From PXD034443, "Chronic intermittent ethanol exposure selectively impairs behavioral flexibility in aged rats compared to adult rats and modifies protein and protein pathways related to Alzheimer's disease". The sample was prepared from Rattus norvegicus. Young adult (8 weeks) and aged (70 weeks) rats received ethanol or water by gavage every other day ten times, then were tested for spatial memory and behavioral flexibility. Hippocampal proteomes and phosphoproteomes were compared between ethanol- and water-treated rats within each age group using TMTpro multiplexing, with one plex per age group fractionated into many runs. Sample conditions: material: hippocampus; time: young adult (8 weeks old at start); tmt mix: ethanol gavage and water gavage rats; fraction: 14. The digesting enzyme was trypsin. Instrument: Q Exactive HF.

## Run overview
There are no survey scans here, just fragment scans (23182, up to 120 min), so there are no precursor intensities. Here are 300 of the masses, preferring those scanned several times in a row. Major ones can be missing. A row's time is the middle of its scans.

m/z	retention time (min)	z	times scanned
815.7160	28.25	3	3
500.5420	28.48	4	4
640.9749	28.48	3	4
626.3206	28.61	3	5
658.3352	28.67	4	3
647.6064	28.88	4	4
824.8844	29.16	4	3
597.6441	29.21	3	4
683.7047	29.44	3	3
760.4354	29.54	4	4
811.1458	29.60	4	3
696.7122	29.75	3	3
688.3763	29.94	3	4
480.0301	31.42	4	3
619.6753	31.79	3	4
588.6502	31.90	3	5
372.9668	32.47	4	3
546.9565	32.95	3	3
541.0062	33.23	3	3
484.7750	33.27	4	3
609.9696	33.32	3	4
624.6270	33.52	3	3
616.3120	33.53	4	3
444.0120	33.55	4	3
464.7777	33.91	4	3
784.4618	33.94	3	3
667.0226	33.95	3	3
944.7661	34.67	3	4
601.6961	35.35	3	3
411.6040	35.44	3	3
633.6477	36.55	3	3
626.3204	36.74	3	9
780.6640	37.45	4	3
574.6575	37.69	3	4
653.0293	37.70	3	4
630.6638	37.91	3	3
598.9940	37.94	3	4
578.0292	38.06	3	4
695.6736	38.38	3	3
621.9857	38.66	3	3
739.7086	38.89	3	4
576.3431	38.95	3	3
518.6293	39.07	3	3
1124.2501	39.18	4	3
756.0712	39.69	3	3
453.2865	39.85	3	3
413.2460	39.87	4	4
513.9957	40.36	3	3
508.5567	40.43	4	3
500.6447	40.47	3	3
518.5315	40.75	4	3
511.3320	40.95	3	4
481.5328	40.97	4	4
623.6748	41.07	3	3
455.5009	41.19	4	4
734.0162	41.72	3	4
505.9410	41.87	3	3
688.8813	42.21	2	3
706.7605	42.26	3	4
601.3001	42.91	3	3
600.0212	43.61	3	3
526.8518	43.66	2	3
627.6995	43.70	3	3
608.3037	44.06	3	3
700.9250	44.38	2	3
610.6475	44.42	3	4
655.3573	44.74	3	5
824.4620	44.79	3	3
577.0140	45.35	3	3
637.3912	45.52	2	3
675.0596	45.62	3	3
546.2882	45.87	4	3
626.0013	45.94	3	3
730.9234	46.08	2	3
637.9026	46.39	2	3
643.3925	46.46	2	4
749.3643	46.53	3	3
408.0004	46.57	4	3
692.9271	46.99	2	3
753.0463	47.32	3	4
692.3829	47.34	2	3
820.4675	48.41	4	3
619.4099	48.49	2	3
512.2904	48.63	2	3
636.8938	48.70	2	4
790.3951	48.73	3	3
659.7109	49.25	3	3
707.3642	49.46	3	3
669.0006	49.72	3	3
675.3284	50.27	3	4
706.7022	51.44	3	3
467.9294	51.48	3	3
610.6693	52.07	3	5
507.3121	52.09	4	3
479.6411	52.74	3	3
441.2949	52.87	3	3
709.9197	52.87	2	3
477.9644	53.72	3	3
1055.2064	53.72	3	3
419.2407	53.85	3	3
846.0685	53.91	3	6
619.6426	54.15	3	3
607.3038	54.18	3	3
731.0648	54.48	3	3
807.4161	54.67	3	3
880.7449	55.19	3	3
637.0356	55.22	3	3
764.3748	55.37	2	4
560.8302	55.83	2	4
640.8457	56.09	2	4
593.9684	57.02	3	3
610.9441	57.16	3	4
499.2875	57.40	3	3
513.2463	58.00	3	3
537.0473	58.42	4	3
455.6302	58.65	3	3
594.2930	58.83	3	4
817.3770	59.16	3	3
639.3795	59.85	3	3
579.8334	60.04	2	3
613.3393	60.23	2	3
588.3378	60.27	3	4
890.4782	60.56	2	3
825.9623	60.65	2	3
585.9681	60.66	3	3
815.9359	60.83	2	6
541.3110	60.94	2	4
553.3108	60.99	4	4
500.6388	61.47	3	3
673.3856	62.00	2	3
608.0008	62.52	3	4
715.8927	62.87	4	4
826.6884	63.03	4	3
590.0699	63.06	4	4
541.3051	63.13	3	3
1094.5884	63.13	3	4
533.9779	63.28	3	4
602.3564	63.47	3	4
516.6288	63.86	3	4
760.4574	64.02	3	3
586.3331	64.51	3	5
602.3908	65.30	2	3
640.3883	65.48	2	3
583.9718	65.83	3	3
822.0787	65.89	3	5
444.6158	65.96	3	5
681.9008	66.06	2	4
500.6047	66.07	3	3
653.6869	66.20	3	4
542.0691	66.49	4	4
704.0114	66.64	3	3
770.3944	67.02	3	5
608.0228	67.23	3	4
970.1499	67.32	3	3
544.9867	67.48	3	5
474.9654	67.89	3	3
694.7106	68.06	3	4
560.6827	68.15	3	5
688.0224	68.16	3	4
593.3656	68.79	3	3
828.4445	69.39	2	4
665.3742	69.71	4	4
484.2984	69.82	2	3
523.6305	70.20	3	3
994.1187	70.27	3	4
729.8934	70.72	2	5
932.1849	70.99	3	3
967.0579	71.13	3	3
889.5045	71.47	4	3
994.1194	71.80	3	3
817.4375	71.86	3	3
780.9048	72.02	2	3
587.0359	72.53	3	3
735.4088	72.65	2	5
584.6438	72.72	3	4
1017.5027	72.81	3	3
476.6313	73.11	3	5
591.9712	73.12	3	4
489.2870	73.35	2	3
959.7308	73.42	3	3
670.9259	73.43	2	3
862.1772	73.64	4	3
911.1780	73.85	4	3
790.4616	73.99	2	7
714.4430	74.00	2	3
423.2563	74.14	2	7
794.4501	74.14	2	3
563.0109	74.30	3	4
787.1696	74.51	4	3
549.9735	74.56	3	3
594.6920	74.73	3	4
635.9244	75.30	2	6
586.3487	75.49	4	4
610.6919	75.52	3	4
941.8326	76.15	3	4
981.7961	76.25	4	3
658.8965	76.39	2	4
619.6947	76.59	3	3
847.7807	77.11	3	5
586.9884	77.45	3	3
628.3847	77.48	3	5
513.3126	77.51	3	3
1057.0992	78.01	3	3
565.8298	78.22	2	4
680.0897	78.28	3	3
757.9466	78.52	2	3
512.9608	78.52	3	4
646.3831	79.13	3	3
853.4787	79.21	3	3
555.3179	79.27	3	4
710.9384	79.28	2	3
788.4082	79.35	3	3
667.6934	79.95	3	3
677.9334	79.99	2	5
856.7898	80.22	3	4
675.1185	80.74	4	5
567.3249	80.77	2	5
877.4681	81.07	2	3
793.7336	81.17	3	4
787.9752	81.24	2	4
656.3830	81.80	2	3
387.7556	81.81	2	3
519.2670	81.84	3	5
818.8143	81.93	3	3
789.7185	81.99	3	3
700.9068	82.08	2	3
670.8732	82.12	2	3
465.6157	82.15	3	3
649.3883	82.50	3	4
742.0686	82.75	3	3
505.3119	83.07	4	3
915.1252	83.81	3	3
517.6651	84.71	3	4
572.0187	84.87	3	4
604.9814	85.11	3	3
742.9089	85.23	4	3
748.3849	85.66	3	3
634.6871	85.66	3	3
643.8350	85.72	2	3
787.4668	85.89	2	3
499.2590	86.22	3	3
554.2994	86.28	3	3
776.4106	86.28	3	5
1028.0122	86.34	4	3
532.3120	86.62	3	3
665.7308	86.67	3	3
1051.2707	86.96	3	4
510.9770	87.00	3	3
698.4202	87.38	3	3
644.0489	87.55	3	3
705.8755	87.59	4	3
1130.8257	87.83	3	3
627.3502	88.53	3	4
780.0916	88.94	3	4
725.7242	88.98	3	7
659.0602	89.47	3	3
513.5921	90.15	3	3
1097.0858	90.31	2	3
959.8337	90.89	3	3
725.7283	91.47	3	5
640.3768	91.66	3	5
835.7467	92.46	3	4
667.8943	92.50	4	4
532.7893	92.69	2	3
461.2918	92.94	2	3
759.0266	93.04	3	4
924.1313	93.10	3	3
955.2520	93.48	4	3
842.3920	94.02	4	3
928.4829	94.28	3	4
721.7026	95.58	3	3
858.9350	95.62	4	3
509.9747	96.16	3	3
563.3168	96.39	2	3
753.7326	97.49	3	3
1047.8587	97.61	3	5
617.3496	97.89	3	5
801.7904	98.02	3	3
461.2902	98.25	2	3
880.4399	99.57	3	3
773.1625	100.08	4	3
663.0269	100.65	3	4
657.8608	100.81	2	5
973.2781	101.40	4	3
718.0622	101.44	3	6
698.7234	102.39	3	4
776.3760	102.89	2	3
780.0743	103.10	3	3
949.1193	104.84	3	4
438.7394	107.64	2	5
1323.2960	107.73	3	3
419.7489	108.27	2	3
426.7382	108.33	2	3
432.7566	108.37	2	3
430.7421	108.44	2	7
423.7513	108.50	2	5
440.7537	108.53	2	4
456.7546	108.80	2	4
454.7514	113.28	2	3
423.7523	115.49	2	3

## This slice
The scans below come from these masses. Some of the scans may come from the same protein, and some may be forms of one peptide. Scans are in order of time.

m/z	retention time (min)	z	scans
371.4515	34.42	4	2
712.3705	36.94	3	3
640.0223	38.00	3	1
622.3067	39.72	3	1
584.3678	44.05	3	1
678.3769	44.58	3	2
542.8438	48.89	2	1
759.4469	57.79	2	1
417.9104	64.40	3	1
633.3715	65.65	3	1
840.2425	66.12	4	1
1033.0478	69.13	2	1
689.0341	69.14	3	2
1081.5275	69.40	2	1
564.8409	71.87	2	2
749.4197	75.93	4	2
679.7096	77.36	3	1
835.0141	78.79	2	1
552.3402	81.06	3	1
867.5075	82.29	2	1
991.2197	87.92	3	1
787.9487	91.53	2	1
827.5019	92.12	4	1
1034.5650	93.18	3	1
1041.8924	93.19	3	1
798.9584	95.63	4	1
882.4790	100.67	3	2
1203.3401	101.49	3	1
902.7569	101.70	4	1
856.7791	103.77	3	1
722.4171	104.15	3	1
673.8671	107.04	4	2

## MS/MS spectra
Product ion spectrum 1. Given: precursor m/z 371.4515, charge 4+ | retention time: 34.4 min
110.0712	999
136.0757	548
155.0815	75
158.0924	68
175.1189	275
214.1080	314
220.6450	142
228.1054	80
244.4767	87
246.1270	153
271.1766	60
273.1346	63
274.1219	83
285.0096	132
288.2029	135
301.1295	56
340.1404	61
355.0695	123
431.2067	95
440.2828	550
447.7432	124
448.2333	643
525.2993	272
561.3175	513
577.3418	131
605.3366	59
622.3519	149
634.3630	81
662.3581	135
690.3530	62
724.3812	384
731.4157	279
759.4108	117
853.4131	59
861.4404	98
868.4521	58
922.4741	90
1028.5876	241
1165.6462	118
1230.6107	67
Fragment annotation:
ion	m/z
y(1)	175.1189
y(2)	288.2029
y(3)	448.2333
y(4)	561.3175
y(5)	724.3812
y(6)	861.4404
b(3)	622.3519
b(4)	759.4108
b(5)	922.4741
y(1)-NH3	158.0924
y(2)-NH3	271.1766
y(3)-NH3	431.2067
a(4)	731.4157
internal IC(cam)-CO	246.1270
internal YH-CO	273.1346
internal IC(cam)	274.1219
internal YH	301.1295
Imm-H	110.0712
Imm-Y	136.0757
Candidates, best first:
1) (tmtpro)-PGYHYIC(cam)LR - 99%

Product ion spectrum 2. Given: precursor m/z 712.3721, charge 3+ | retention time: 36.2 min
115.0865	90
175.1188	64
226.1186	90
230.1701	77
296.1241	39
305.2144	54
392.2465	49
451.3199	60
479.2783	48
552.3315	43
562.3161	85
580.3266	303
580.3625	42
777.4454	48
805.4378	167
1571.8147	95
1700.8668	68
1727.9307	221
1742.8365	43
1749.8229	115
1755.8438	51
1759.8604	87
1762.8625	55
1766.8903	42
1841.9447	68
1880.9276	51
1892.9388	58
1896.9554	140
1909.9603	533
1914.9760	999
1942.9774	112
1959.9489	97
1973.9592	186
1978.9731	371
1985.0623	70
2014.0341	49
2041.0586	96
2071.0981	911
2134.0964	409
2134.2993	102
Fragment annotation:
ion	m/z
y(1)	175.1188
b(1)	392.2465
b(8)	1571.8147
b(9)	1700.8668
b(11)-H2O	1942.9774
intact tag	305.2144
Candidates, best first:
1) (tmtpro)-SQMEEEK(tmtpro)TEM(ox)IR - 50%
2) (tmtpro)-SQM(ox)EEEK(tmtpro)TEMIR - 15%
3) another sequence or form - 35%

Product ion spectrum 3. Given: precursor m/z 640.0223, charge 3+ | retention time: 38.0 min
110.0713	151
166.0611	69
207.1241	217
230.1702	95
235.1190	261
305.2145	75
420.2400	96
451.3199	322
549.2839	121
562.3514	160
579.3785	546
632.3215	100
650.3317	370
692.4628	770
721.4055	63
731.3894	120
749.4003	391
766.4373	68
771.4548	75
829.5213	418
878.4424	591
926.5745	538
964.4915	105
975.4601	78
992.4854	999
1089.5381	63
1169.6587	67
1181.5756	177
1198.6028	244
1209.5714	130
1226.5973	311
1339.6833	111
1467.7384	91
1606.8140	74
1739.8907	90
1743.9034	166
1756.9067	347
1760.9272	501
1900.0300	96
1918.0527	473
Fragment annotation:
ion	m/z
y(1)	451.3199
y(2)	579.3785
y(3)	692.4628
y(4)	829.5213
y(5)	926.5745
y(7)	1169.6587
b(1)	420.2400
b(2)	549.2839
b(3)	650.3317
b(4)	749.4003
b(5)	878.4424
b(6)	992.4854
b(7)	1089.5381
b(8)	1226.5973
b(9)	1339.6833
b(10)	1467.7384
y(2)-NH3	562.3514
b(3)-H2O	632.3215
b(4)-H2O	731.3894
b(6)-NH3	975.4601
b(8)-NH3	1209.5714
a(4)	721.4055
a(6)	964.4915
a(8)	1198.6028
p	1918.0527
internal PH-CO	207.1241
internal PH	235.1190
Imm-H	110.0713
intact tag	305.2145
Candidates, best first:
1) (tmtpro)-DETVENPHLQK(tmtpro) - 99%

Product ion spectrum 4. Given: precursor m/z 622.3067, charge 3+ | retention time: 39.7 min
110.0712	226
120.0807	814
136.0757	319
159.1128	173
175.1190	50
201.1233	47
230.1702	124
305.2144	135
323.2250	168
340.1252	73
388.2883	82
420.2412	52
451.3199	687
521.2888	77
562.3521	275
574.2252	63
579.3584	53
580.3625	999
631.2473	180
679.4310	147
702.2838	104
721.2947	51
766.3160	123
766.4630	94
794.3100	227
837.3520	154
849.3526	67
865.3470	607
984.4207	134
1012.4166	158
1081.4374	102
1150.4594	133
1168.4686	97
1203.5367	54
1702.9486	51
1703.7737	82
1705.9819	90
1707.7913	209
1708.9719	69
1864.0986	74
Fragment annotation:
ion	m/z
y(1)	451.3199
y(2)	580.3625
y(3)	679.4310
y(4)	766.4630
b(5)	631.2473
b(6)	794.3100
b(7)	865.3470
b(8)	1012.4166
y(2)-H2O	562.3521
b(9)-H2O	1081.4374
b(10)-H2O	1168.4686
a(6)	766.3160
a(7)	837.3520
a(8)	984.4207
internal SHD	340.1252
Imm-H	110.0712
Imm-F	120.0807
Imm-Y	136.0757
intact tag	305.2144
Candidates, best first:
1) YQSHDYAFSSVEK(tmtpro) - 99%

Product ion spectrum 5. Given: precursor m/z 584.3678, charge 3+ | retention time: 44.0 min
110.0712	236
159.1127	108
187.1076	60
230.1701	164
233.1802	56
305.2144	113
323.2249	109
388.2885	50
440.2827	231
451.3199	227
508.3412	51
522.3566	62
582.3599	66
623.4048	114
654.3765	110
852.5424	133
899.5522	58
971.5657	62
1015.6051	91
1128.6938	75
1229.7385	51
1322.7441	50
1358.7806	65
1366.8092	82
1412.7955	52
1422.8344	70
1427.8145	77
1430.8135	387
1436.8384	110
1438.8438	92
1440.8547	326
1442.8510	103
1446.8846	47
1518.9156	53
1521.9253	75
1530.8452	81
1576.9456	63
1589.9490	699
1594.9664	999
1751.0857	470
Fragment annotation:
ion	m/z
y(1)	451.3199
y(2)	522.3566
y(3)	623.4048
y(5)	899.5522
b(2)	852.5424
b(3)	1015.6051
b(4)	1128.6938
b(5)	1229.7385
p	1751.0857
intact tag	305.2144
Candidates, best first:
1) (tmtpro)-K(tmtpro)DYITAK(tmtpro) - 65%
2) (tmtpro)-DK(tmtpro)YITAK(tmtpro) - 20%

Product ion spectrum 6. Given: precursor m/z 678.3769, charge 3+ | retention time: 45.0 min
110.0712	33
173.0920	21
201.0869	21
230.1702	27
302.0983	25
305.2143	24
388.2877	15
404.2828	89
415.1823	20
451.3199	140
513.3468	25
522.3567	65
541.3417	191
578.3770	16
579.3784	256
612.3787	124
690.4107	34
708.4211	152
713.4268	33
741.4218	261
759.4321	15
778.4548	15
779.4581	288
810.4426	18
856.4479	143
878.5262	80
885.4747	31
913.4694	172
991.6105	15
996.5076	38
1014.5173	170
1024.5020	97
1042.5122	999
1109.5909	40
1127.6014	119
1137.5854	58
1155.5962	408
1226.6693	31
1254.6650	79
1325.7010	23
Fragment annotation:
ion	m/z
y(1)	451.3199
y(2)	522.3567
y(3)	579.3784
y(4)	708.4211
y(5)	779.4581
y(6)	878.5262
y(7)	991.6105
b(1)	404.2828
b(2)	541.3417
b(3)	612.3787
b(4)	741.4218
b(5)	856.4479
b(6)	913.4694
b(7)	1042.5122
b(8)	1155.5962
b(9)	1254.6650
b(10)	1325.7010
y(4)-H2O	690.4107
b(7)-H2O	1024.5020
b(8)-H2O	1137.5854
a(2)	513.3468
a(4)	713.4268
a(6)	885.4747
a(7)	1014.5173
a(8)	1127.6014
a(9)	1226.6693
internal AE-CO	173.0920
internal AE	201.0869
internal EN(deam)G	302.0983
internal N(deam)GEL	415.1823
Imm-H	110.0712
intact tag	305.2143
Candidates, best first:
1) (tmtpro)-VHAEN(deam)GELVAEGAK(tmtpro) - 99%

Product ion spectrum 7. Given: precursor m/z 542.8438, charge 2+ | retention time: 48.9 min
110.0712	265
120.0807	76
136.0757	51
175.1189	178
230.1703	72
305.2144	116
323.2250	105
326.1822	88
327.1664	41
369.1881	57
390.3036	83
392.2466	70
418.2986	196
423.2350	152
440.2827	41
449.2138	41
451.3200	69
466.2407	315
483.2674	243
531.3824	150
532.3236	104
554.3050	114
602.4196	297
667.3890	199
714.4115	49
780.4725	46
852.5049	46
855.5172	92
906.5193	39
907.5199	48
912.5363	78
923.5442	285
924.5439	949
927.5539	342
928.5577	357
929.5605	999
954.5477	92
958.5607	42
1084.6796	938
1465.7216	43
Fragment annotation:
ion	m/z
y(1)	175.1189
y(5)	483.2674
y(6)	554.3050
y(7)	667.3890
b(1)	418.2986
b(2)	531.3824
b(3)	602.4196
y(4)-NH3	369.1881
y(5)-NH3	466.2407
a(1)	390.3036
p	1084.6796
intact tag	305.2144
Candidates, best first:
1) (tmtpro)-ILAPPGGR - 90%
2) (tmtpro)-LIAPPGGR - 5%

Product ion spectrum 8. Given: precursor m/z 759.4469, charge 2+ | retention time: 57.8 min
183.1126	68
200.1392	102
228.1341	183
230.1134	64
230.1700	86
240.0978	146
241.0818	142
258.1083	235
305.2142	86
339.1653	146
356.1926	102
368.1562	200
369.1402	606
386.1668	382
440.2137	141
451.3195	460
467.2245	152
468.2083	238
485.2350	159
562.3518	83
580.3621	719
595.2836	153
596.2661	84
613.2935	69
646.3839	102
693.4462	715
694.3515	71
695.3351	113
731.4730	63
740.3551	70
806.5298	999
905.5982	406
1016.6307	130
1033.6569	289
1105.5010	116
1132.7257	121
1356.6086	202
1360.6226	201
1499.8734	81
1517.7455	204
Fragment annotation:
ion	m/z
y(1)	451.3195
y(2)	580.3621
y(3)	693.4462
y(4)	806.5298
y(5)	905.5982
y(6)	1033.6569
y(7)	1132.7257
b(2)	258.1083
b(3)	386.1668
b(4)	485.2350
b(5)	613.2935
y(2)-H2O	562.3518
y(6)-NH3	1016.6307
b(2)-H2O	240.0978
b(2)-NH3	241.0818
b(3)-H2O	368.1562
b(3)-NH3	369.1402
b(4)-H2O	467.2245
b(4)-NH3	468.2083
b(5)-H2O	595.2836
b(5)-NH3	596.2661
b(6)-H2O	694.3515
b(6)-NH3	695.3351
a(2)	230.1134
internal QV-CO	200.1392
internal QV	228.1341
internal QVQ	356.1926
intact tag	305.2142
Candidates, best first:
1) QEQVQVLIEK(tmtpro) - 99%

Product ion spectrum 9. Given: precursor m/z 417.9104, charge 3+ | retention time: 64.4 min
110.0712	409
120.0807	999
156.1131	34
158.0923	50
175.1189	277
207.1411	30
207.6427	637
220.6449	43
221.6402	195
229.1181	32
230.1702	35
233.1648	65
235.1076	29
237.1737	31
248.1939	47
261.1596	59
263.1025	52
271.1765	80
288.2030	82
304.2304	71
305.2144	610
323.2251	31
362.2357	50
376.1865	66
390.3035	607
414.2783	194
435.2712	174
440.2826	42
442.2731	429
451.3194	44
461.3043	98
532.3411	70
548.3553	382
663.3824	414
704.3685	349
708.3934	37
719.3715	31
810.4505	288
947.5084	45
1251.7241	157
Fragment annotation:
ion	m/z
y(1)	175.1189
y(2)	288.2030
y(3)	435.2712
y(4)	548.3553
y(5)	663.3824
y(6)	810.4505
b(1)	442.2731
b(1)++	221.6402
b(3)	704.3685
y(1)-NH3	158.0923
y(2)-NH3	271.1765
a(1)	414.2783
p	1251.7241
internal DL	229.1181
internal LF-CO	233.1648
internal FD-CO	235.1076
internal LF	261.1596
internal FD	263.1025
internal FDL	376.1865
Imm-H	110.0712
Imm-F	120.0807
intact tag	305.2144
Candidates, best first:
1) (tmtpro)-HFDLFLR - 99%

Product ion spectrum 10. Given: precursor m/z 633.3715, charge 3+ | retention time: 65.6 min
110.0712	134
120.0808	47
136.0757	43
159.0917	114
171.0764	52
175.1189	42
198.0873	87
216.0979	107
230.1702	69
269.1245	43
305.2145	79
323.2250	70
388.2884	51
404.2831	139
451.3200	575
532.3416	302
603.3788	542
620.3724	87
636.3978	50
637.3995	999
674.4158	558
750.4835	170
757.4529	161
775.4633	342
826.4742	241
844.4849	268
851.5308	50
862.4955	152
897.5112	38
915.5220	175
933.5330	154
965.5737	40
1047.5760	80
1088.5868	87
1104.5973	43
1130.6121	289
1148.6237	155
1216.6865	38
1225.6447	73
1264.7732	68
Fragment annotation:
ion	m/z
y(1)	451.3200
y(2)	637.3995
y(3)	750.4835
y(4)	851.5308
y(5)	965.5737
b(1)	404.2831
b(2)	532.3416
b(3)	603.3788
b(4)	674.4158
b(5)	775.4633
b(6)	862.4955
b(7)	933.5330
b(8)	1047.5760
b(9)	1148.6237
y(2)-NH3	620.3724
b(5)-H2O	757.4529
b(6)-H2O	844.4849
b(7)-H2O	915.5220
b(9)-H2O	1130.6121
internal NT-H2O	198.0873
internal NT	216.0979
Imm-W	159.0917
intact tag	305.2145
Candidates, best first:
1) (tmtpro)-VQAATSANTLWK(tmtpro) - 99%

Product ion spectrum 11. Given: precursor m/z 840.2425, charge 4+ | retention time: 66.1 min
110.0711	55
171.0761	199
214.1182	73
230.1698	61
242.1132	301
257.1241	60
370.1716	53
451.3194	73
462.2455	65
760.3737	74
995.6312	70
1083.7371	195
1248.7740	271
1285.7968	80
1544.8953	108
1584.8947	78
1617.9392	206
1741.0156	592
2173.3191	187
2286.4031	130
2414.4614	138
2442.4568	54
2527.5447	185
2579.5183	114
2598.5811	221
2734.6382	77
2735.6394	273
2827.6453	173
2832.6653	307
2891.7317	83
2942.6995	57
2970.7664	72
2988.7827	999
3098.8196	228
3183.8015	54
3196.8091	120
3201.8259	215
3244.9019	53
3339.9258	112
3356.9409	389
Fragment annotation:
ion	m/z
y(1)	451.3194
y(4)	1083.7371
y(6)	1285.7968
y(8)	1544.8953
y(10)	1741.0156
y(11)	2173.3191
y(12)	2286.4031
y(13)	2414.4614
y(14)	2527.5447
y(15)	2598.5811
y(16)	2735.6394
y(18)	2891.7317
y(19)	2988.7827
y(22)	3244.9019
b(2)	171.0761
b(3)	242.1132
b(4)	370.1716
b(8)	760.3737
b(13)	1617.9392
y(19)-H2O	2970.7664
y(20)-H2O	3098.8196
a(3)	214.1182
internal GAQ	257.1241
internal PGVHA	462.2455
Imm-H	110.0711
Candidates, best first:
1) (ac)-AGAQPGVHALQLK(tmtpro)PVC(cam)VSDSLK(tmtpro)K(tmtpro) - 99%

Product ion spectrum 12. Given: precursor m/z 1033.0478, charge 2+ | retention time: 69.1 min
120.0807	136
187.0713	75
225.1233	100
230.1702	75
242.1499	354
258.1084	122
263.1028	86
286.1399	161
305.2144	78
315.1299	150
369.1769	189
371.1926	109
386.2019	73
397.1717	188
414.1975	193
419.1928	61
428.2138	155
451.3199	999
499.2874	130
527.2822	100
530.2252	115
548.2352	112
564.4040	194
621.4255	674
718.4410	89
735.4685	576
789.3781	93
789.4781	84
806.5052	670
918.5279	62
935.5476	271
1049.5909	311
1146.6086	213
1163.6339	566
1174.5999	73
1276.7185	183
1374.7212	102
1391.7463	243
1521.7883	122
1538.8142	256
Fragment annotation:
ion	m/z
y(1)	451.3199
y(2)	564.4040
y(3)	621.4255
y(4)	735.4685
y(5)	806.5052
y(6)	935.5476
y(7)	1049.5909
y(8)	1163.6339
y(9)	1276.7185
y(10)	1391.7463
y(11)	1538.8142
b(2)	242.1499
b(3)	371.1926
b(4)	428.2138
b(5)	527.2822
b(7)	789.3781
y(4)-NH3	718.4410
y(5)-NH3	789.4781
y(6)-NH3	918.5279
y(8)-NH3	1146.6086
y(10)-NH3	1374.7212
y(11)-NH3	1521.7883
b(2)-NH3	225.1233
a(5)	499.2874
internal EG	187.0713
internal QE	258.1084
internal FD	263.1028
internal EGV	286.1399
internal QEG	315.1299
internal QEGV	414.1975
internal GVFD	419.1928
Imm-F	120.0807
intact tag	305.2144
Candidates, best first:
1) IQEGVFDINNEANGIK(tmtpro) - 99%

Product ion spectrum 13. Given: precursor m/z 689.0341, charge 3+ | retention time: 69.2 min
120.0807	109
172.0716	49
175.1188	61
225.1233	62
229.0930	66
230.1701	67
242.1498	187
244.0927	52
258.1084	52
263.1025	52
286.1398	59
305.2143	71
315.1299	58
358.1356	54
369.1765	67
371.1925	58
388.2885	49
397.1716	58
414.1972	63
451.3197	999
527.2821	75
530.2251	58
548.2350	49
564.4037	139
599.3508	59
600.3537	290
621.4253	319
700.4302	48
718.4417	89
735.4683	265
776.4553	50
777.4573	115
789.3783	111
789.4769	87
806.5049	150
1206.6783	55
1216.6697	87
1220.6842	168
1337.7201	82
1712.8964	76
Same neutral mass as scan 12, in a different charge state and at about the same time. The peaks in common include that scan's b(3), b(5), b(7), y(1), y(2), y(3), y(4) and y(5).
Fragment annotation:
ion	m/z
y(1)	451.3197
y(2)	564.4037
y(3)	621.4253
y(4)	735.4683
y(5)	806.5049
b(2)	242.1498
b(3)	371.1925
b(5)	527.2821
b(7)	789.3783
y(4)-NH3	718.4417
y(5)-NH3	789.4769
b(2)-NH3	225.1233
internal NG	172.0716
internal NN	229.0930
internal NE	244.0927
internal QE	258.1084
internal FD	263.1025
internal EGV	286.1398
internal QEG	315.1299
internal NNE	358.1356
internal QEGV	414.1972
Imm-F	120.0807
intact tag	305.2143
Candidates, best first:
1) IQEGVFDINNEANGIK(tmtpro) - 99%

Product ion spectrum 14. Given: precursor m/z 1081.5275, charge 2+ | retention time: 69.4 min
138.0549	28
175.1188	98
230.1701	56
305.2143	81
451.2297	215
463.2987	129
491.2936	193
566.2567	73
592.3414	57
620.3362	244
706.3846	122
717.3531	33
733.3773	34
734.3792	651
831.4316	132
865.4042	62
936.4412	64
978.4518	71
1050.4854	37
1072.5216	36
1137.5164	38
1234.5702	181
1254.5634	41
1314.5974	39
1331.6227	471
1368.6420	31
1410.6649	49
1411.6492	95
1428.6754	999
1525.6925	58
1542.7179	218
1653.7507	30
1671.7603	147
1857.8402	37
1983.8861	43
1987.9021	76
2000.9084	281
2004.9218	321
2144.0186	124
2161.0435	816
Fragment annotation:
ion	m/z
y(1)	175.1188
y(3)	451.2297
y(4)	566.2567
y(7)	865.4042
y(8)	936.4412
y(9)	1050.4854
y(10)	1137.5164
y(11)	1234.5702
y(12)	1331.6227
y(13)	1428.6754
y(14)	1542.7179
y(15)	1671.7603
b(1)	491.2936
b(2)	620.3362
b(3)	734.3792
b(4)	831.4316
y(12)-NH3	1314.5974
y(13)-H2O	1410.6649
y(13)-NH3	1411.6492
y(14)-NH3	1525.6925
y(15)-H2O	1653.7507
b(3)-NH3	717.3531
a(1)	463.2987
a(2)	592.3414
a(3)	706.3846
p-H2O++	1072.5216
intact tag	305.2143
Candidates, best first:
1) (tmtpro)-WENPPPSNAGLEDFER - 99%

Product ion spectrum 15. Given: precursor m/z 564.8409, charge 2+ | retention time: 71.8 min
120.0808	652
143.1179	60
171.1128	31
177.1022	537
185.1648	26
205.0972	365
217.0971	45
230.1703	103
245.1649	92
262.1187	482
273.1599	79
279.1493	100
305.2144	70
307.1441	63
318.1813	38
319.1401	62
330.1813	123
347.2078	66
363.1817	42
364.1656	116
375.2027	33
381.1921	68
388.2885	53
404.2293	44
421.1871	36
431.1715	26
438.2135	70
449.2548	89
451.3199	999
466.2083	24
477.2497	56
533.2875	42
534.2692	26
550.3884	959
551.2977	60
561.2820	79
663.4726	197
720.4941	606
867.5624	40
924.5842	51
Fragment annotation:
ion	m/z
y(1)	451.3199
y(2)	550.3884
y(3)	663.4726
y(4)	720.4941
y(5)	867.5624
y(6)	924.5842
b(2)	205.0972
b(3)	262.1187
b(5)	466.2083
b(6)-H2O	561.2820
a(2)	177.1022
a(5)	438.2135
internal GL-CO	143.1179
internal GL	171.1128
internal FGL	318.1813
internal GFGL	375.2027
Imm-F	120.0808
intact tag	305.2144
Candidates, best first:
1) GFGFGLVK(tmtpro) - 99%

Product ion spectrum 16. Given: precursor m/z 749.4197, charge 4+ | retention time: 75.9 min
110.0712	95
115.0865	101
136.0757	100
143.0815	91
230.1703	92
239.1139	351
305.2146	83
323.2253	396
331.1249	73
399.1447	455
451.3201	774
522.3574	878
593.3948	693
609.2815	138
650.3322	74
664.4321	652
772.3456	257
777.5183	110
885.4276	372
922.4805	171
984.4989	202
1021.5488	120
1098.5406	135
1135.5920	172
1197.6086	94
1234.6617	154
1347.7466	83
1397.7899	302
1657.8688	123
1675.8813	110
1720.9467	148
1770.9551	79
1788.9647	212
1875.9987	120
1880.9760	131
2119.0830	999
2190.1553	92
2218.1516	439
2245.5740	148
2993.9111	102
Fragment annotation:
ion	m/z
y(1)	451.3201
y(2)	522.3574
y(3)	593.3948
y(4)	664.4321
y(5)	777.5183
b(12)	1675.8813
b(13)	1788.9647
b(14)	1875.9987
b(17)	2119.0830
b(18)	2218.1516
b(12)-H2O	1657.8688
b(13)-H2O	1770.9551
a(18)	2190.1553
internal AA-CO	115.0865
internal AA	143.0815
internal SAGD	331.1249
Imm-H	110.0712
Imm-Y	136.0757
intact tag	305.2146
Candidates, best first:
1) (tmtpro)-THC(cam)PIYLVNVSSISAGDVIAAAK(tmtpro) - 90%

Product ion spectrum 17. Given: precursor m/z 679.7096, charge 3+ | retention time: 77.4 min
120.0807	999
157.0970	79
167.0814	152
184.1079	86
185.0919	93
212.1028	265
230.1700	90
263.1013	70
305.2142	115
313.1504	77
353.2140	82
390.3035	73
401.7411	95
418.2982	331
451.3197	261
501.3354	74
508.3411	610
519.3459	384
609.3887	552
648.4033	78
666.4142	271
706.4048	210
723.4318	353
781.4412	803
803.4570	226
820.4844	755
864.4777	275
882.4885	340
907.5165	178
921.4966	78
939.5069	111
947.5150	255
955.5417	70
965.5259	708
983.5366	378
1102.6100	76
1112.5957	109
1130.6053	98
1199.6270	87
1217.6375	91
Fragment annotation:
ion	m/z
y(1)	451.3197
y(2)	508.3411
y(3)	609.3887
y(4)	723.4318
y(5)	820.4844
y(6)	907.5165
b(1)	418.2982
b(2)	519.3459
b(3)	666.4142
b(4)	781.4412
b(5)	882.4885
b(6)	983.5366
b(7)	1130.6053
b(8)	1217.6375
y(4)-NH3	706.4048
y(4)-H2O++	353.2140
y(5)-NH3	803.4570
y(5)-H2O++	401.7411
b(2)-H2O	501.3354
b(3)-H2O	648.4033
b(5)-H2O	864.4777
b(6)-H2O	965.5259
b(7)-H2O	1112.5957
b(8)-H2O	1199.6270
a(1)	390.3035
a(6)	955.5417
a(7)	1102.6100
internal SP-CO	157.0970
internal SP-H2O	167.0814
internal PN-CO	184.1079
internal SP	185.0919
internal PN	212.1028
internal FD	263.1013
internal PNT	313.1504
Imm-F	120.0807
intact tag	305.2142
Candidates, best first:
1) (tmtpro)-LTFDTTFSPNTGK(tmtpro) - 99%

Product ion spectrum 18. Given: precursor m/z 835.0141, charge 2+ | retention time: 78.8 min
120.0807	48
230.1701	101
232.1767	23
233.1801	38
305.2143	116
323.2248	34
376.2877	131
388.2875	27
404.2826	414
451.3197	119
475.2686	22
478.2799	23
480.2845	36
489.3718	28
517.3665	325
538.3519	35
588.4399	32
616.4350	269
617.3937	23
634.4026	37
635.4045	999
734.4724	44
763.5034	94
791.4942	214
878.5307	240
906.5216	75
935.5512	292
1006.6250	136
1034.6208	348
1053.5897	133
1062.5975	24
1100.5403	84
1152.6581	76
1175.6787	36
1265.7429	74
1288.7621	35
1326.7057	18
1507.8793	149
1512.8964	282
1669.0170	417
Fragment annotation:
ion	m/z
y(1)	451.3197
y(2)	538.3519
y(3)	635.4045
y(4)	734.4724
y(5)	791.4942
y(6)	906.5216
y(7)	1053.5897
y(8)	1152.6581
y(9)	1265.7429
b(1)	404.2826
b(2)	517.3665
b(3)	616.4350
b(4)	763.5034
b(5)	878.5307
b(6)	935.5512
b(7)	1034.6208
y(3)-H2O	617.3937
a(1)	376.2877
a(2)	489.3718
a(3)	588.4399
a(7)	1006.6250
p	1669.0170
Imm-F	120.0807
intact tag	305.2143
Candidates, best first:
1) (tmtpro)-VIVFDGVPSK(tmtpro) - 99%

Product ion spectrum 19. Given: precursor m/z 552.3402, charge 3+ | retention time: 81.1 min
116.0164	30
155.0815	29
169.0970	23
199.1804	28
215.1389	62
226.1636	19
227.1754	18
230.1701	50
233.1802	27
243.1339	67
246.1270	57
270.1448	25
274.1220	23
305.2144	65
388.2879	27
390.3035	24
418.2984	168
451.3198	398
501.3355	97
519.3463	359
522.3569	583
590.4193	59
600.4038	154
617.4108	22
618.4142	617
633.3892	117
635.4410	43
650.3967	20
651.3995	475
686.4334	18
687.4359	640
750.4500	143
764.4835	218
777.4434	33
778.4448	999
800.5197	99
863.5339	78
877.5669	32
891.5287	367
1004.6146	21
Fragment annotation:
ion	m/z
y(1)	451.3198
y(1)++	226.1636
y(2)	522.3569
y(3)	651.3995
y(4)	764.4835
y(5)	877.5669
b(1)	418.2984
b(2)	519.3463
b(3)	618.4142
b(4)	778.4448
b(5)	891.5287
b(6)	1004.6146
y(3)-H2O	633.3892
b(2)-H2O	501.3355
b(3)-H2O	600.4038
a(1)	390.3035
a(3)	590.4193
a(4)	750.4500
a(5)	863.5339
internal IL-CO	199.1804
internal LE-CO	215.1389
internal IL	227.1754
internal LE	243.1339
internal C(cam)I-CO	246.1270
internal C(cam)I	274.1220
intact tag	305.2144
Candidates, best first:
1) (tmtpro)-LTVC(cam)ILEAK(tmtpro) - 99%

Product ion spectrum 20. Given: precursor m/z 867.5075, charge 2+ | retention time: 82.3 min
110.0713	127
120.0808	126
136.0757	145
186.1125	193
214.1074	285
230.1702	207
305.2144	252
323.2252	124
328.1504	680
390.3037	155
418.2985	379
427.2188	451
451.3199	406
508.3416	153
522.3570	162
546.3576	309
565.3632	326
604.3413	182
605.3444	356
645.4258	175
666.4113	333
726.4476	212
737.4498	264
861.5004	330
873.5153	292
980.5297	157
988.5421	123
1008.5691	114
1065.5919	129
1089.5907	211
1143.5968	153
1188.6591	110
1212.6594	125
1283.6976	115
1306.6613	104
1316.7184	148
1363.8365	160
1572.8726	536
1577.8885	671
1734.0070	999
Fragment annotation:
ion	m/z
y(1)	451.3199
y(2)	522.3570
y(4)	726.4476
y(5)	873.5153
y(6)	988.5421
y(7)	1089.5907
y(8)	1188.6591
y(9)	1316.7184
b(1)	418.2985
b(2)	546.3576
b(3)	645.4258
b(5)	861.5004
b(6)	1008.5691
b(7)	1065.5919
b(8)	1212.6594
b(9)	1283.6976
a(1)	390.3037
p	1734.0070
Imm-F	120.0808
intact tag	305.2144
Candidates, best first:
1) (tmtpro)-IQVTDFGFAK(tmtpro) - 99%

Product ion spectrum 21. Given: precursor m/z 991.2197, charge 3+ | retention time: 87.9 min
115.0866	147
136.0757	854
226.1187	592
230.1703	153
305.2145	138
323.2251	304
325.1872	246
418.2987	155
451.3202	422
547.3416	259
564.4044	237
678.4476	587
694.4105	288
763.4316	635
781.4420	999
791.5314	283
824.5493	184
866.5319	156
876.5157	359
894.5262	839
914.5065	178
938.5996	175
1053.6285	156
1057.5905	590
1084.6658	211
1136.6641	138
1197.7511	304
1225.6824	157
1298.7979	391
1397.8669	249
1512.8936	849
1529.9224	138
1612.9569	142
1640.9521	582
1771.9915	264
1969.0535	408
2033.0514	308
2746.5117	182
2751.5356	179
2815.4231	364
Fragment annotation:
ion	m/z
y(1)	451.3202
y(2)	564.4044
y(3)	678.4476
y(4)	791.5314
y(5)	938.5996
y(6)	1053.6285
b(2)	824.5493
b(4)	1084.6658
b(5)	1197.7511
b(6)	1298.7979
b(7)	1397.8669
b(8)	1512.8936
b(9)	1640.9521
b(10)	1771.9915
y(7)-CH4SO	1136.6641
y(14)-H2O	2033.0514
a(9)	1612.9569
Imm-Y	136.0757
intact tag	305.2145
Candidates, best first:
1) (tmtpro)-SK(tmtpro)PYLTVDQMM(ox)DFINLK(tmtpro) - 90%
2) (tmtpro)-SK(tmtpro)PYLTVDQM(ox)MDFINLK(tmtpro) - 5%

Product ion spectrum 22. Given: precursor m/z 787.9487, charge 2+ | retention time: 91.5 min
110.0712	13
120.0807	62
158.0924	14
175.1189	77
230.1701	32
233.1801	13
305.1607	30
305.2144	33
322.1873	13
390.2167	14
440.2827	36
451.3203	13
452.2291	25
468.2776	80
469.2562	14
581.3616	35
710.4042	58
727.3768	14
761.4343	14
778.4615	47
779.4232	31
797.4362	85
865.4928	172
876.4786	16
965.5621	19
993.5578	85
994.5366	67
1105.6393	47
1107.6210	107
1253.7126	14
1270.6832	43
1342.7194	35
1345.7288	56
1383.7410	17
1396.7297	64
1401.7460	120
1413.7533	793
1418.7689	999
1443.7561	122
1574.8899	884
Fragment annotation:
ion	m/z
y(1)	175.1189
y(2)	322.1873
y(3)	469.2562
y(6)	778.4615
y(7)	865.4928
y(8)	994.5366
y(9)	1107.6210
b(1)	468.2776
b(2)	581.3616
b(3)	710.4042
b(4)	797.4362
b(6)	993.5578
b(8)	1253.7126
y(1)-NH3	158.0924
y(2)-NH3	305.1607
y(3)-NH3	452.2291
y(6)-NH3	761.4343
b(5)-H2O	876.4786
a(1)	440.2827
a(6)	965.5621
p	1574.8899
Imm-F	120.0807
intact tag	305.2144
Candidates, best first:
1) (tmtpro)-YIESPVLFFR - 99%

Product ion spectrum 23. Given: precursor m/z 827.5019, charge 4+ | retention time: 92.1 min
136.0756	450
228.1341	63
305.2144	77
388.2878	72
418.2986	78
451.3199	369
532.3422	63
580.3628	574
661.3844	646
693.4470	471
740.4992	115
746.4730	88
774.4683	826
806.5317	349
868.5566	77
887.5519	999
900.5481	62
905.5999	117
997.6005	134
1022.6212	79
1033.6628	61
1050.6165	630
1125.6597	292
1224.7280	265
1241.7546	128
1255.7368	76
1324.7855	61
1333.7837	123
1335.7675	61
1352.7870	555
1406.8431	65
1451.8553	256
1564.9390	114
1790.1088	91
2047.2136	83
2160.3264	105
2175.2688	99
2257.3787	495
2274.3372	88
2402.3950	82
Compared with scan 8, the neutral mass is about 1789.10 Da heavier. Recurring here: that scan's y(1), y(2), y(3), y(4), y(5) and y(6). Moved by the same mass: scan 8's b(2) to 2047.2136 (b(12) here), b(3) to 2175.2688 (b(13) here), b(4) to 2274.3372 (b(14) here), b(5) to 2402.3950 (b(15) here).
Fragment annotation:
ion	m/z
y(1)	451.3199
y(2)	580.3628
y(3)	693.4470
y(4)	806.5317
y(5)	905.5999
y(6)	1033.6628
y(13)	2160.3264
y(14)	2257.3787
b(1)	418.2986
b(2)	532.3422
b(3)	661.3844
b(4)	774.4683
b(5)	887.5519
b(6)	1050.6165
b(10)	1790.1088
b(12)	2047.2136
b(13)	2175.2688
b(14)	2274.3372
b(15)	2402.3950
a(4)	746.4730
a(6)	1022.6212
internal QV	228.1341
internal PPLK(tmtpro)	740.4992
internal PPLK(tmtpro)Q	868.5566
internal PLK(tmtpro)QE	900.5481
internal PPLK(tmtpro)QE	997.6005
Imm-Y	136.0756
intact tag	305.2144
Candidates, best first:
1) (tmtpro)-LNEILYPPLK(tmtpro)QEQVQVLIEK(tmtpro) - 99%

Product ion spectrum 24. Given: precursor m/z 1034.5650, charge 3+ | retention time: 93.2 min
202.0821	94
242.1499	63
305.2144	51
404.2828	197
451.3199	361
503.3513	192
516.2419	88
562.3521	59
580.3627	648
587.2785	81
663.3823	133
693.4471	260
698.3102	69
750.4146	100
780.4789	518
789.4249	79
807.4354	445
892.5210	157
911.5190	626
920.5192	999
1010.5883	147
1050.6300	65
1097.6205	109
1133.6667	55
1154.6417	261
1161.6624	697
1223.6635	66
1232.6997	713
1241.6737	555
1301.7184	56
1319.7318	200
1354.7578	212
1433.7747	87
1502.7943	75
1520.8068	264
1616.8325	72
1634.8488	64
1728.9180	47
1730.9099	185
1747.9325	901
Fragment annotation:
ion	m/z
y(1)	451.3199
y(2)	580.3627
y(3)	693.4471
y(4)	780.4789
y(5)	911.5190
y(6)	1010.5883
y(7)	1097.6205
y(8)	1154.6417
y(9)	1241.6737
y(10)	1354.7578
b(1)	404.2828
b(2)	503.3513
b(3)	663.3823
b(4)	750.4146
b(5)	807.4354
b(6)	920.5192
b(8)	1161.6624
b(9)	1232.6997
b(10)	1319.7318
b(11)	1433.7747
b(12)	1520.8068
b(13)	1634.8488
b(14)	1747.9325
y(2)-H2O	562.3521
y(9)-H2O	1223.6635
b(5)-H2O	789.4249
b(10)-H2O	1301.7184
b(12)-H2O	1502.7943
b(13)-H2O	1616.8325
b(14)-NH3	1730.9099
a(6)	892.5210
a(8)	1133.6667
internal SN	202.0821
internal LQ	242.1499
intact tag	305.2144
Candidates, best first:
1) (tmtpro)-VVC(cam)SGLLQASNSNLISGSVMSIEK(tmtpro) - 99%

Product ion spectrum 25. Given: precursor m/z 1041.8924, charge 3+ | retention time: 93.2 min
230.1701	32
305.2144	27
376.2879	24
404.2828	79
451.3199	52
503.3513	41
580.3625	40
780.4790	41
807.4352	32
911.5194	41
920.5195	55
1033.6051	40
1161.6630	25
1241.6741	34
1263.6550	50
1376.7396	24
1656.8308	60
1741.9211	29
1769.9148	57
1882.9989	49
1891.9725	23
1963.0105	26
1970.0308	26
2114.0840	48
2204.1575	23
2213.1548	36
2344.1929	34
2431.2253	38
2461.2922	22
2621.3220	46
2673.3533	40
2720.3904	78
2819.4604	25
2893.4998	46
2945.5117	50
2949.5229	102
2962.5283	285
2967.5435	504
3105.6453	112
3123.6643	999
Fragment annotation: -
Candidates, best first: no peptide assigned

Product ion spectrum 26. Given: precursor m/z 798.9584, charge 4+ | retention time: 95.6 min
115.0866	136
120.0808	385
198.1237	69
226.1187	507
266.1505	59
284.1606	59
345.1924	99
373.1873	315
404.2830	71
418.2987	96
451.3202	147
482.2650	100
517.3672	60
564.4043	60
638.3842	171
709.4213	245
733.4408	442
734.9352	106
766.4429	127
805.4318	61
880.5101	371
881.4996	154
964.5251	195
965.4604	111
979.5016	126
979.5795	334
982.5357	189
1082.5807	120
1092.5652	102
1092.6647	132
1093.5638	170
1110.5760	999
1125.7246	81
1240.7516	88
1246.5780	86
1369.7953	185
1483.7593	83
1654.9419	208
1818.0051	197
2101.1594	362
Fragment annotation:
ion	m/z
y(1)	451.3202
y(4)	1125.7246
y(5)	1240.7516
y(6)	1369.7953
y(7)++	734.9352
y(8)	1654.9419
y(9)	1818.0051
y(12)	2101.1594
b(1)	404.2830
b(2)	517.3672
b(4)	733.4408
b(5)	880.5101
b(6)	979.5795
b(7)	1092.6647
internal PSV-H2O	266.1505
internal PSV	284.1606
Imm-F	120.0808
Candidates, best first:
1) (tmtpro)-VISEFVIPSVYWVEDQNK(tmtpro)K(tmtpro) - 99%

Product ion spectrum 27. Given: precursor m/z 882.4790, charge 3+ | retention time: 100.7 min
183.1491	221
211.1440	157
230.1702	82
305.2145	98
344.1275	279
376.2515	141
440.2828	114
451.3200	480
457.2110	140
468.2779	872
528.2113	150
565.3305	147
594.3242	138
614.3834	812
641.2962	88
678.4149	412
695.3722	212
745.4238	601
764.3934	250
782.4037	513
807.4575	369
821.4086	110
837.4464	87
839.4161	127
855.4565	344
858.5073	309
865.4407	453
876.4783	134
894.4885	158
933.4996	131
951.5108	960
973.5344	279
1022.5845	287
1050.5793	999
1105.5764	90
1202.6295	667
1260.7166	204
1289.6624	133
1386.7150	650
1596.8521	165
Fragment annotation:
ion	m/z
y(1)	451.3200
y(2)	614.3834
y(3)	745.4238
y(4)	858.5073
y(5)	973.5344
y(13)++	876.4783
b(1)	468.2779
b(2)	565.3305
b(3)	678.4149
b(4)	807.4575
b(5)	894.4885
b(6)	951.5108
b(7)	1050.5793
b(9)	1260.7166
b(6)-H2O	933.4996
a(1)	440.2828
a(7)	1022.5845
internal PL-CO	183.1491
internal PL	211.1440
internal PMD	344.1275
internal PMDL	457.2110
internal PSPMD	528.2113
internal PSPMDL	641.2962
intact tag	305.2145
Candidates, best first:
1) (tmtpro)-YPLESGVPLPSPMDLMYK(tmtpro) - 99%

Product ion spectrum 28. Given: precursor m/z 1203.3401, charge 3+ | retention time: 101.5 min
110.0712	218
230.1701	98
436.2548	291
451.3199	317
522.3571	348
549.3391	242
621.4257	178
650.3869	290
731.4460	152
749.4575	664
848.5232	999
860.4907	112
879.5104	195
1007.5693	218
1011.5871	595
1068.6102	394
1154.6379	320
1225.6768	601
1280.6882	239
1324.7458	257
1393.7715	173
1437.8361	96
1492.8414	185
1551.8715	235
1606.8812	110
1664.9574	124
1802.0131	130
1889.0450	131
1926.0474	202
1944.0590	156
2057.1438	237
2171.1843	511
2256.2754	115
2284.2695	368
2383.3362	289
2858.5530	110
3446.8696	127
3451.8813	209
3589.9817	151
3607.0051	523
Fragment annotation:
ion	m/z
y(1)	451.3199
y(2)	522.3571
y(3)	621.4257
y(5)	879.5104
y(6)	1007.5693
y(7)	1154.6379
y(8)	1225.6768
y(9)	1324.7458
y(10)	1437.8361
y(11)	1551.8715
y(12)	1664.9574
y(13)	1802.0131
y(14)	1889.0450
b(1)	436.2548
b(2)	549.3391
b(3)	650.3869
b(4)	749.4575
b(5)	848.5232
b(6)	1011.5871
b(7)	1068.6102
b(9)	1280.6882
b(10)	1393.7715
b(11)	1492.8414
b(12)	1606.8812
b(15)	1944.0590
b(16)	2057.1438
b(17)	2171.1843
b(18)	2284.2695
b(19)	2383.3362
b(23)	2858.5530
b(4)-H2O	731.4460
b(15)-H2O	1926.0474
a(18)	2256.2754
Imm-H	110.0712
Candidates, best first:
1) (tmtpro)-MITVVYGPDLVNISHLNLVAFQEEVAK(tmtpro) - 99%

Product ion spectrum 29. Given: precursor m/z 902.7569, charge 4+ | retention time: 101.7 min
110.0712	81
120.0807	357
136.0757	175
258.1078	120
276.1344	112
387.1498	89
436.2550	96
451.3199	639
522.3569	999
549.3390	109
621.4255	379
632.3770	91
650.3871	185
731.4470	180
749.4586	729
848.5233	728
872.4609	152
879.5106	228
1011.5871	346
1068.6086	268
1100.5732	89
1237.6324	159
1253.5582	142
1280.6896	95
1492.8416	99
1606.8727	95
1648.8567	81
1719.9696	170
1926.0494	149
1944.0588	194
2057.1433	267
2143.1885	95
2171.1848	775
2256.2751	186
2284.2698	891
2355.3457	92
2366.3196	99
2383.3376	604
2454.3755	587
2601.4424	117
Same neutral mass as scan 28, in a different charge state and at about the same time. Recurring here: that scan's b(16), b(17), b(18), b(19), y(1), y(2), y(3) and y(5).
Fragment annotation:
ion	m/z
y(1)	451.3199
y(2)	522.3569
y(3)	621.4255
y(5)	879.5106
b(1)	436.2550
b(2)	549.3390
b(3)	650.3871
b(4)	749.4586
b(5)	848.5233
b(6)	1011.5871
b(7)	1068.6086
b(9)	1280.6896
b(11)	1492.8416
b(12)	1606.8727
b(13)	1719.9696
b(15)	1944.0588
b(16)	2057.1433
b(17)	2171.1848
b(18)	2284.2698
b(19)	2383.3376
b(20)	2454.3755
b(21)	2601.4424
b(3)-H2O	632.3770
b(4)-H2O	731.4470
b(15)-H2O	1926.0494
b(19)-NH3	2366.3196
a(17)	2143.1885
a(18)	2256.2751
a(19)	2355.3457
internal QE	258.1078
internal FQ	276.1344
internal QEE	387.1498
Imm-H	110.0712
Imm-F	120.0807
Imm-Y	136.0757
Candidates, best first:
1) (tmtpro)-MITVVYGPDLVNISHLNLVAFQEEVAK(tmtpro) - 99%

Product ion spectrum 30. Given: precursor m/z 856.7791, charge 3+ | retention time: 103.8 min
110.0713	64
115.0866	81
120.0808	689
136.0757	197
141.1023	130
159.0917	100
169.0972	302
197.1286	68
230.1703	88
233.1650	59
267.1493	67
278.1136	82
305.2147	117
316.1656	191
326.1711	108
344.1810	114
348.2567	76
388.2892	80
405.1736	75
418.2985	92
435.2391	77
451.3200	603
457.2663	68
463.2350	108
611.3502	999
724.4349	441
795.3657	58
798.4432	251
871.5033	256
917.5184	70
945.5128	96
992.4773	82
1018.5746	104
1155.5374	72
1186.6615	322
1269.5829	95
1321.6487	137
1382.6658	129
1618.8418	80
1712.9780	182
Fragment annotation:
ion	m/z
y(1)	451.3200
y(2)	611.3502
y(3)	724.4349
y(4)	871.5033
y(5)	1018.5746
y(7)	1186.6615
b(3)	344.1810
b(4)	457.2663
b(8)	992.4773
b(9)	1155.5374
b(10)	1269.5829
b(11)	1382.6658
b(2)-H2O	197.1286
b(3)-H2O	326.1711
internal PA-CO	141.1023
internal PA	169.0972
internal YN	278.1136
internal PAF	316.1656
internal FEQ	405.1736
internal PAFF	463.2350
Imm-F	120.0808
Imm-Y	136.0757
intact tag	305.2147
Candidates, best first:
1) LTELMFEQYNIPAFFLC(cam)K(tmtpro) - 99%

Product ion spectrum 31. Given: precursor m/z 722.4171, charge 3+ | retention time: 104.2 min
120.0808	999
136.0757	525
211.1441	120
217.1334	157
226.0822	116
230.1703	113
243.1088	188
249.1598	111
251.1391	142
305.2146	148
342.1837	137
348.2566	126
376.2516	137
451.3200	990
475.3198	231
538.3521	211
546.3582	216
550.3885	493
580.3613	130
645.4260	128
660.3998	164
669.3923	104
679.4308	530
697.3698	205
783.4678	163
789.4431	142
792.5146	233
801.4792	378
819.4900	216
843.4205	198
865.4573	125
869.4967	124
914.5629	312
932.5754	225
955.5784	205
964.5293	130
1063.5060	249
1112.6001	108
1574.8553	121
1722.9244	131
Fragment annotation:
ion	m/z
y(1)	451.3200
y(2)	550.3885
y(3)	679.4308
y(4)	792.5146
y(5)	955.5784
b(2)	243.1088
b(6)	697.3698
b(8)	865.4573
b(9)	964.5293
b(2)-NH3	226.0822
internal PL	211.1441
internal PLM	342.1837
Imm-F	120.0808
Imm-Y	136.0757
intact tag	305.2146
Candidates, best first:
1) NQPLMLPAVFVYIEVK(tmtpro) - 99%

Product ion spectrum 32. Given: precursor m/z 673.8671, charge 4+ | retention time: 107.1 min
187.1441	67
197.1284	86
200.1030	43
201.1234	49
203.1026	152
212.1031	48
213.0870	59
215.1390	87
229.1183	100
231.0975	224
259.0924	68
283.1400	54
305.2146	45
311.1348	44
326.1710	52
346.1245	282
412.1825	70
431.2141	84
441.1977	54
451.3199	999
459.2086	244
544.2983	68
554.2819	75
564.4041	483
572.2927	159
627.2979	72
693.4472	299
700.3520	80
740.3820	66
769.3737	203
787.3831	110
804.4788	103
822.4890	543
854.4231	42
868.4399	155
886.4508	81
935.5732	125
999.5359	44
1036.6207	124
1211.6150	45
Fragment annotation:
ion	m/z
y(1)	451.3199
y(2)	564.4041
y(3)	693.4472
y(4)	822.4890
y(5)	935.5732
y(6)	1036.6207
b(2)	231.0975
b(3)	346.1245
b(4)	459.2086
b(5)	572.2927
b(6)	700.3520
b(7)	787.3831
b(8)	886.4508
b(9)	999.5359
y(4)-H2O	804.4788
b(2)-H2O	213.0870
b(4)-H2O	441.1977
b(5)-H2O	554.2819
b(7)-H2O	769.3737
b(8)-H2O	868.4399
b(11)-H2O	1211.6150
a(2)	203.1026
a(4)	431.2141
a(5)	544.2983
internal LT-CO	187.1441
internal LT-H2O	197.1284
internal AQ	200.1030
internal DL-CO	201.1234
internal LT	215.1390
internal DL	229.1183
internal EE	259.0924
intact tag	305.2146
Candidates, best first:
1) TEDLIQSVLTEVEAQTIEELK(tmtpro) - 99%

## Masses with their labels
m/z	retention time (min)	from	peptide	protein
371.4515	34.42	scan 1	(tmtpro)-PGYHYIC(cam)LR	Plcb1
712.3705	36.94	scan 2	(tmtpro)-SQMEEEK(tmtpro)TEM(ox)IR (only a guess)	Plcb1, if the peptide is right
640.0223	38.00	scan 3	(tmtpro)-DETVENPHLQK(tmtpro)	Scai
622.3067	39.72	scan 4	YQSHDYAFSSVEK(tmtpro)	Pcyox1
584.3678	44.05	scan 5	(tmtpro)-K(tmtpro)DYITAK(tmtpro) (uncertain)	Asap2, if the peptide is right
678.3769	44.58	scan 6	(tmtpro)-VHAEN(deam)GELVAEGAK(tmtpro)	Dpysl5
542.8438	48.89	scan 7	(tmtpro)-ILAPPGGR	Dpysl5
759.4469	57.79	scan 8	QEQVQVLIEK(tmtpro)	Plcb1
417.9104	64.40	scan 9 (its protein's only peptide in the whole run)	(tmtpro)-HFDLFLR	Msl3 (rests on one peptide)
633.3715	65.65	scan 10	(tmtpro)-VQAATSANTLWK(tmtpro)	Asap2
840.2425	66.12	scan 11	(ac)-AGAQPGVHALQLK(tmtpro)PVC(cam)VSDSLK(tmtpro)K(tmtpro)	Plcb1
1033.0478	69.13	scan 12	IQEGVFDINNEANGIK(tmtpro)	Rab2a
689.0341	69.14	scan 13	IQEGVFDINNEANGIK(tmtpro)	Rab2a
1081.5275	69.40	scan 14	(tmtpro)-WENPPPSNAGLEDFER	Prkacb
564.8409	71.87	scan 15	GFGFGLVK(tmtpro)	Vdac2
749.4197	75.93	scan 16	(tmtpro)-THC(cam)PIYLVNVSSISAGDVIAAAK(tmtpro)	Dpysl5
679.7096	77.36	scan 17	(tmtpro)-LTFDTTFSPNTGK(tmtpro)	Vdac2
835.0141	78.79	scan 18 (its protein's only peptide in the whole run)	(tmtpro)-VIVFDGVPSK(tmtpro)	Abce1 (rests on one peptide)
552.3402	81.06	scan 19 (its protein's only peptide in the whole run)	(tmtpro)-LTVC(cam)ILEAK(tmtpro)	Syt2 (rests on one peptide)
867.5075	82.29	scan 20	(tmtpro)-IQVTDFGFAK(tmtpro)	Prkacb (or a close relative)
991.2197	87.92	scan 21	(tmtpro)-SK(tmtpro)PYLTVDQMM(ox)DFINLK(tmtpro) (site uncertain)	Plcb1
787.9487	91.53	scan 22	(tmtpro)-YIESPVLFFR	Ttll12
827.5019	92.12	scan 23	(tmtpro)-LNEILYPPLK(tmtpro)QEQVQVLIEK(tmtpro)	Plcb1
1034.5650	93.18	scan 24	(tmtpro)-VVC(cam)SGLLQASNSNLISGSVMSIEK(tmtpro)	Pcyox1
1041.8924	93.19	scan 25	not assigned	-
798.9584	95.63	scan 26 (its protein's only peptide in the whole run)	(tmtpro)-VISEFVIPSVYWVEDQNK(tmtpro)K(tmtpro)	Mkrn2 (rests on one peptide)
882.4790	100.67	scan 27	(tmtpro)-YPLESGVPLPSPMDLMYK(tmtpro)	Plcb1
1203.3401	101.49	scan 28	(tmtpro)-MITVVYGPDLVNISHLNLVAFQEEVAK(tmtpro)	Plcb1
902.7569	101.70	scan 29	(tmtpro)-MITVVYGPDLVNISHLNLVAFQEEVAK(tmtpro)	Plcb1
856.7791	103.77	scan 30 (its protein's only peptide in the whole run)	LTELMFEQYNIPAFFLC(cam)K(tmtpro)	Actl6b (rests on one peptide)
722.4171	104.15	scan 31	NQPLMLPAVFVYIEVK(tmtpro)	Plcb1
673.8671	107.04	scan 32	TEDLIQSVLTEVEAQTIEELK(tmtpro)	Plcb1

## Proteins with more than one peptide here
- Scans 1, 8, 11, 21, 23, 27, 28, 29, 31 and 32: 9 peptides of 1-phosphatidylinositol 4,5-bisphosphate phosphodiesterase beta-1 (Plcb1, P10687). These scans cover residues 2-24, 102-128, 236-252, 258-277, 444-461, 769-777, 781-796 and 894-914 of its 1216 residues. Scan 2 may belong here too.
- Scans 4 and 24: 2 peptides of Prenylcysteine oxidase 1 (Pcyox1, Q99ML5). These scans cover residues 169-181 and 256-279 of its 504 residues.
- Scans 6, 7 and 16: 3 peptides of Dihydropyrimidinase-related protein 5 (Dpysl5, Q9JHU0). These scans cover residues 190-203, 239-261 and 552-559 of its 564 residues.
- Scans 14 and 20: 2 peptides of cAMP-dependent protein kinase catalytic subunit beta (Prkacb, P68182). These scans cover residues 31-46 and 181-190 of its 351 residues. 1 of the peptides could also come from a close relative.
- Scans 15 and 17: 2 peptides of Non-selective voltage-gated ion channel VDAC2 (Vdac2, P81155). These scans cover residues 33-40 and 109-121 of its 295 residues.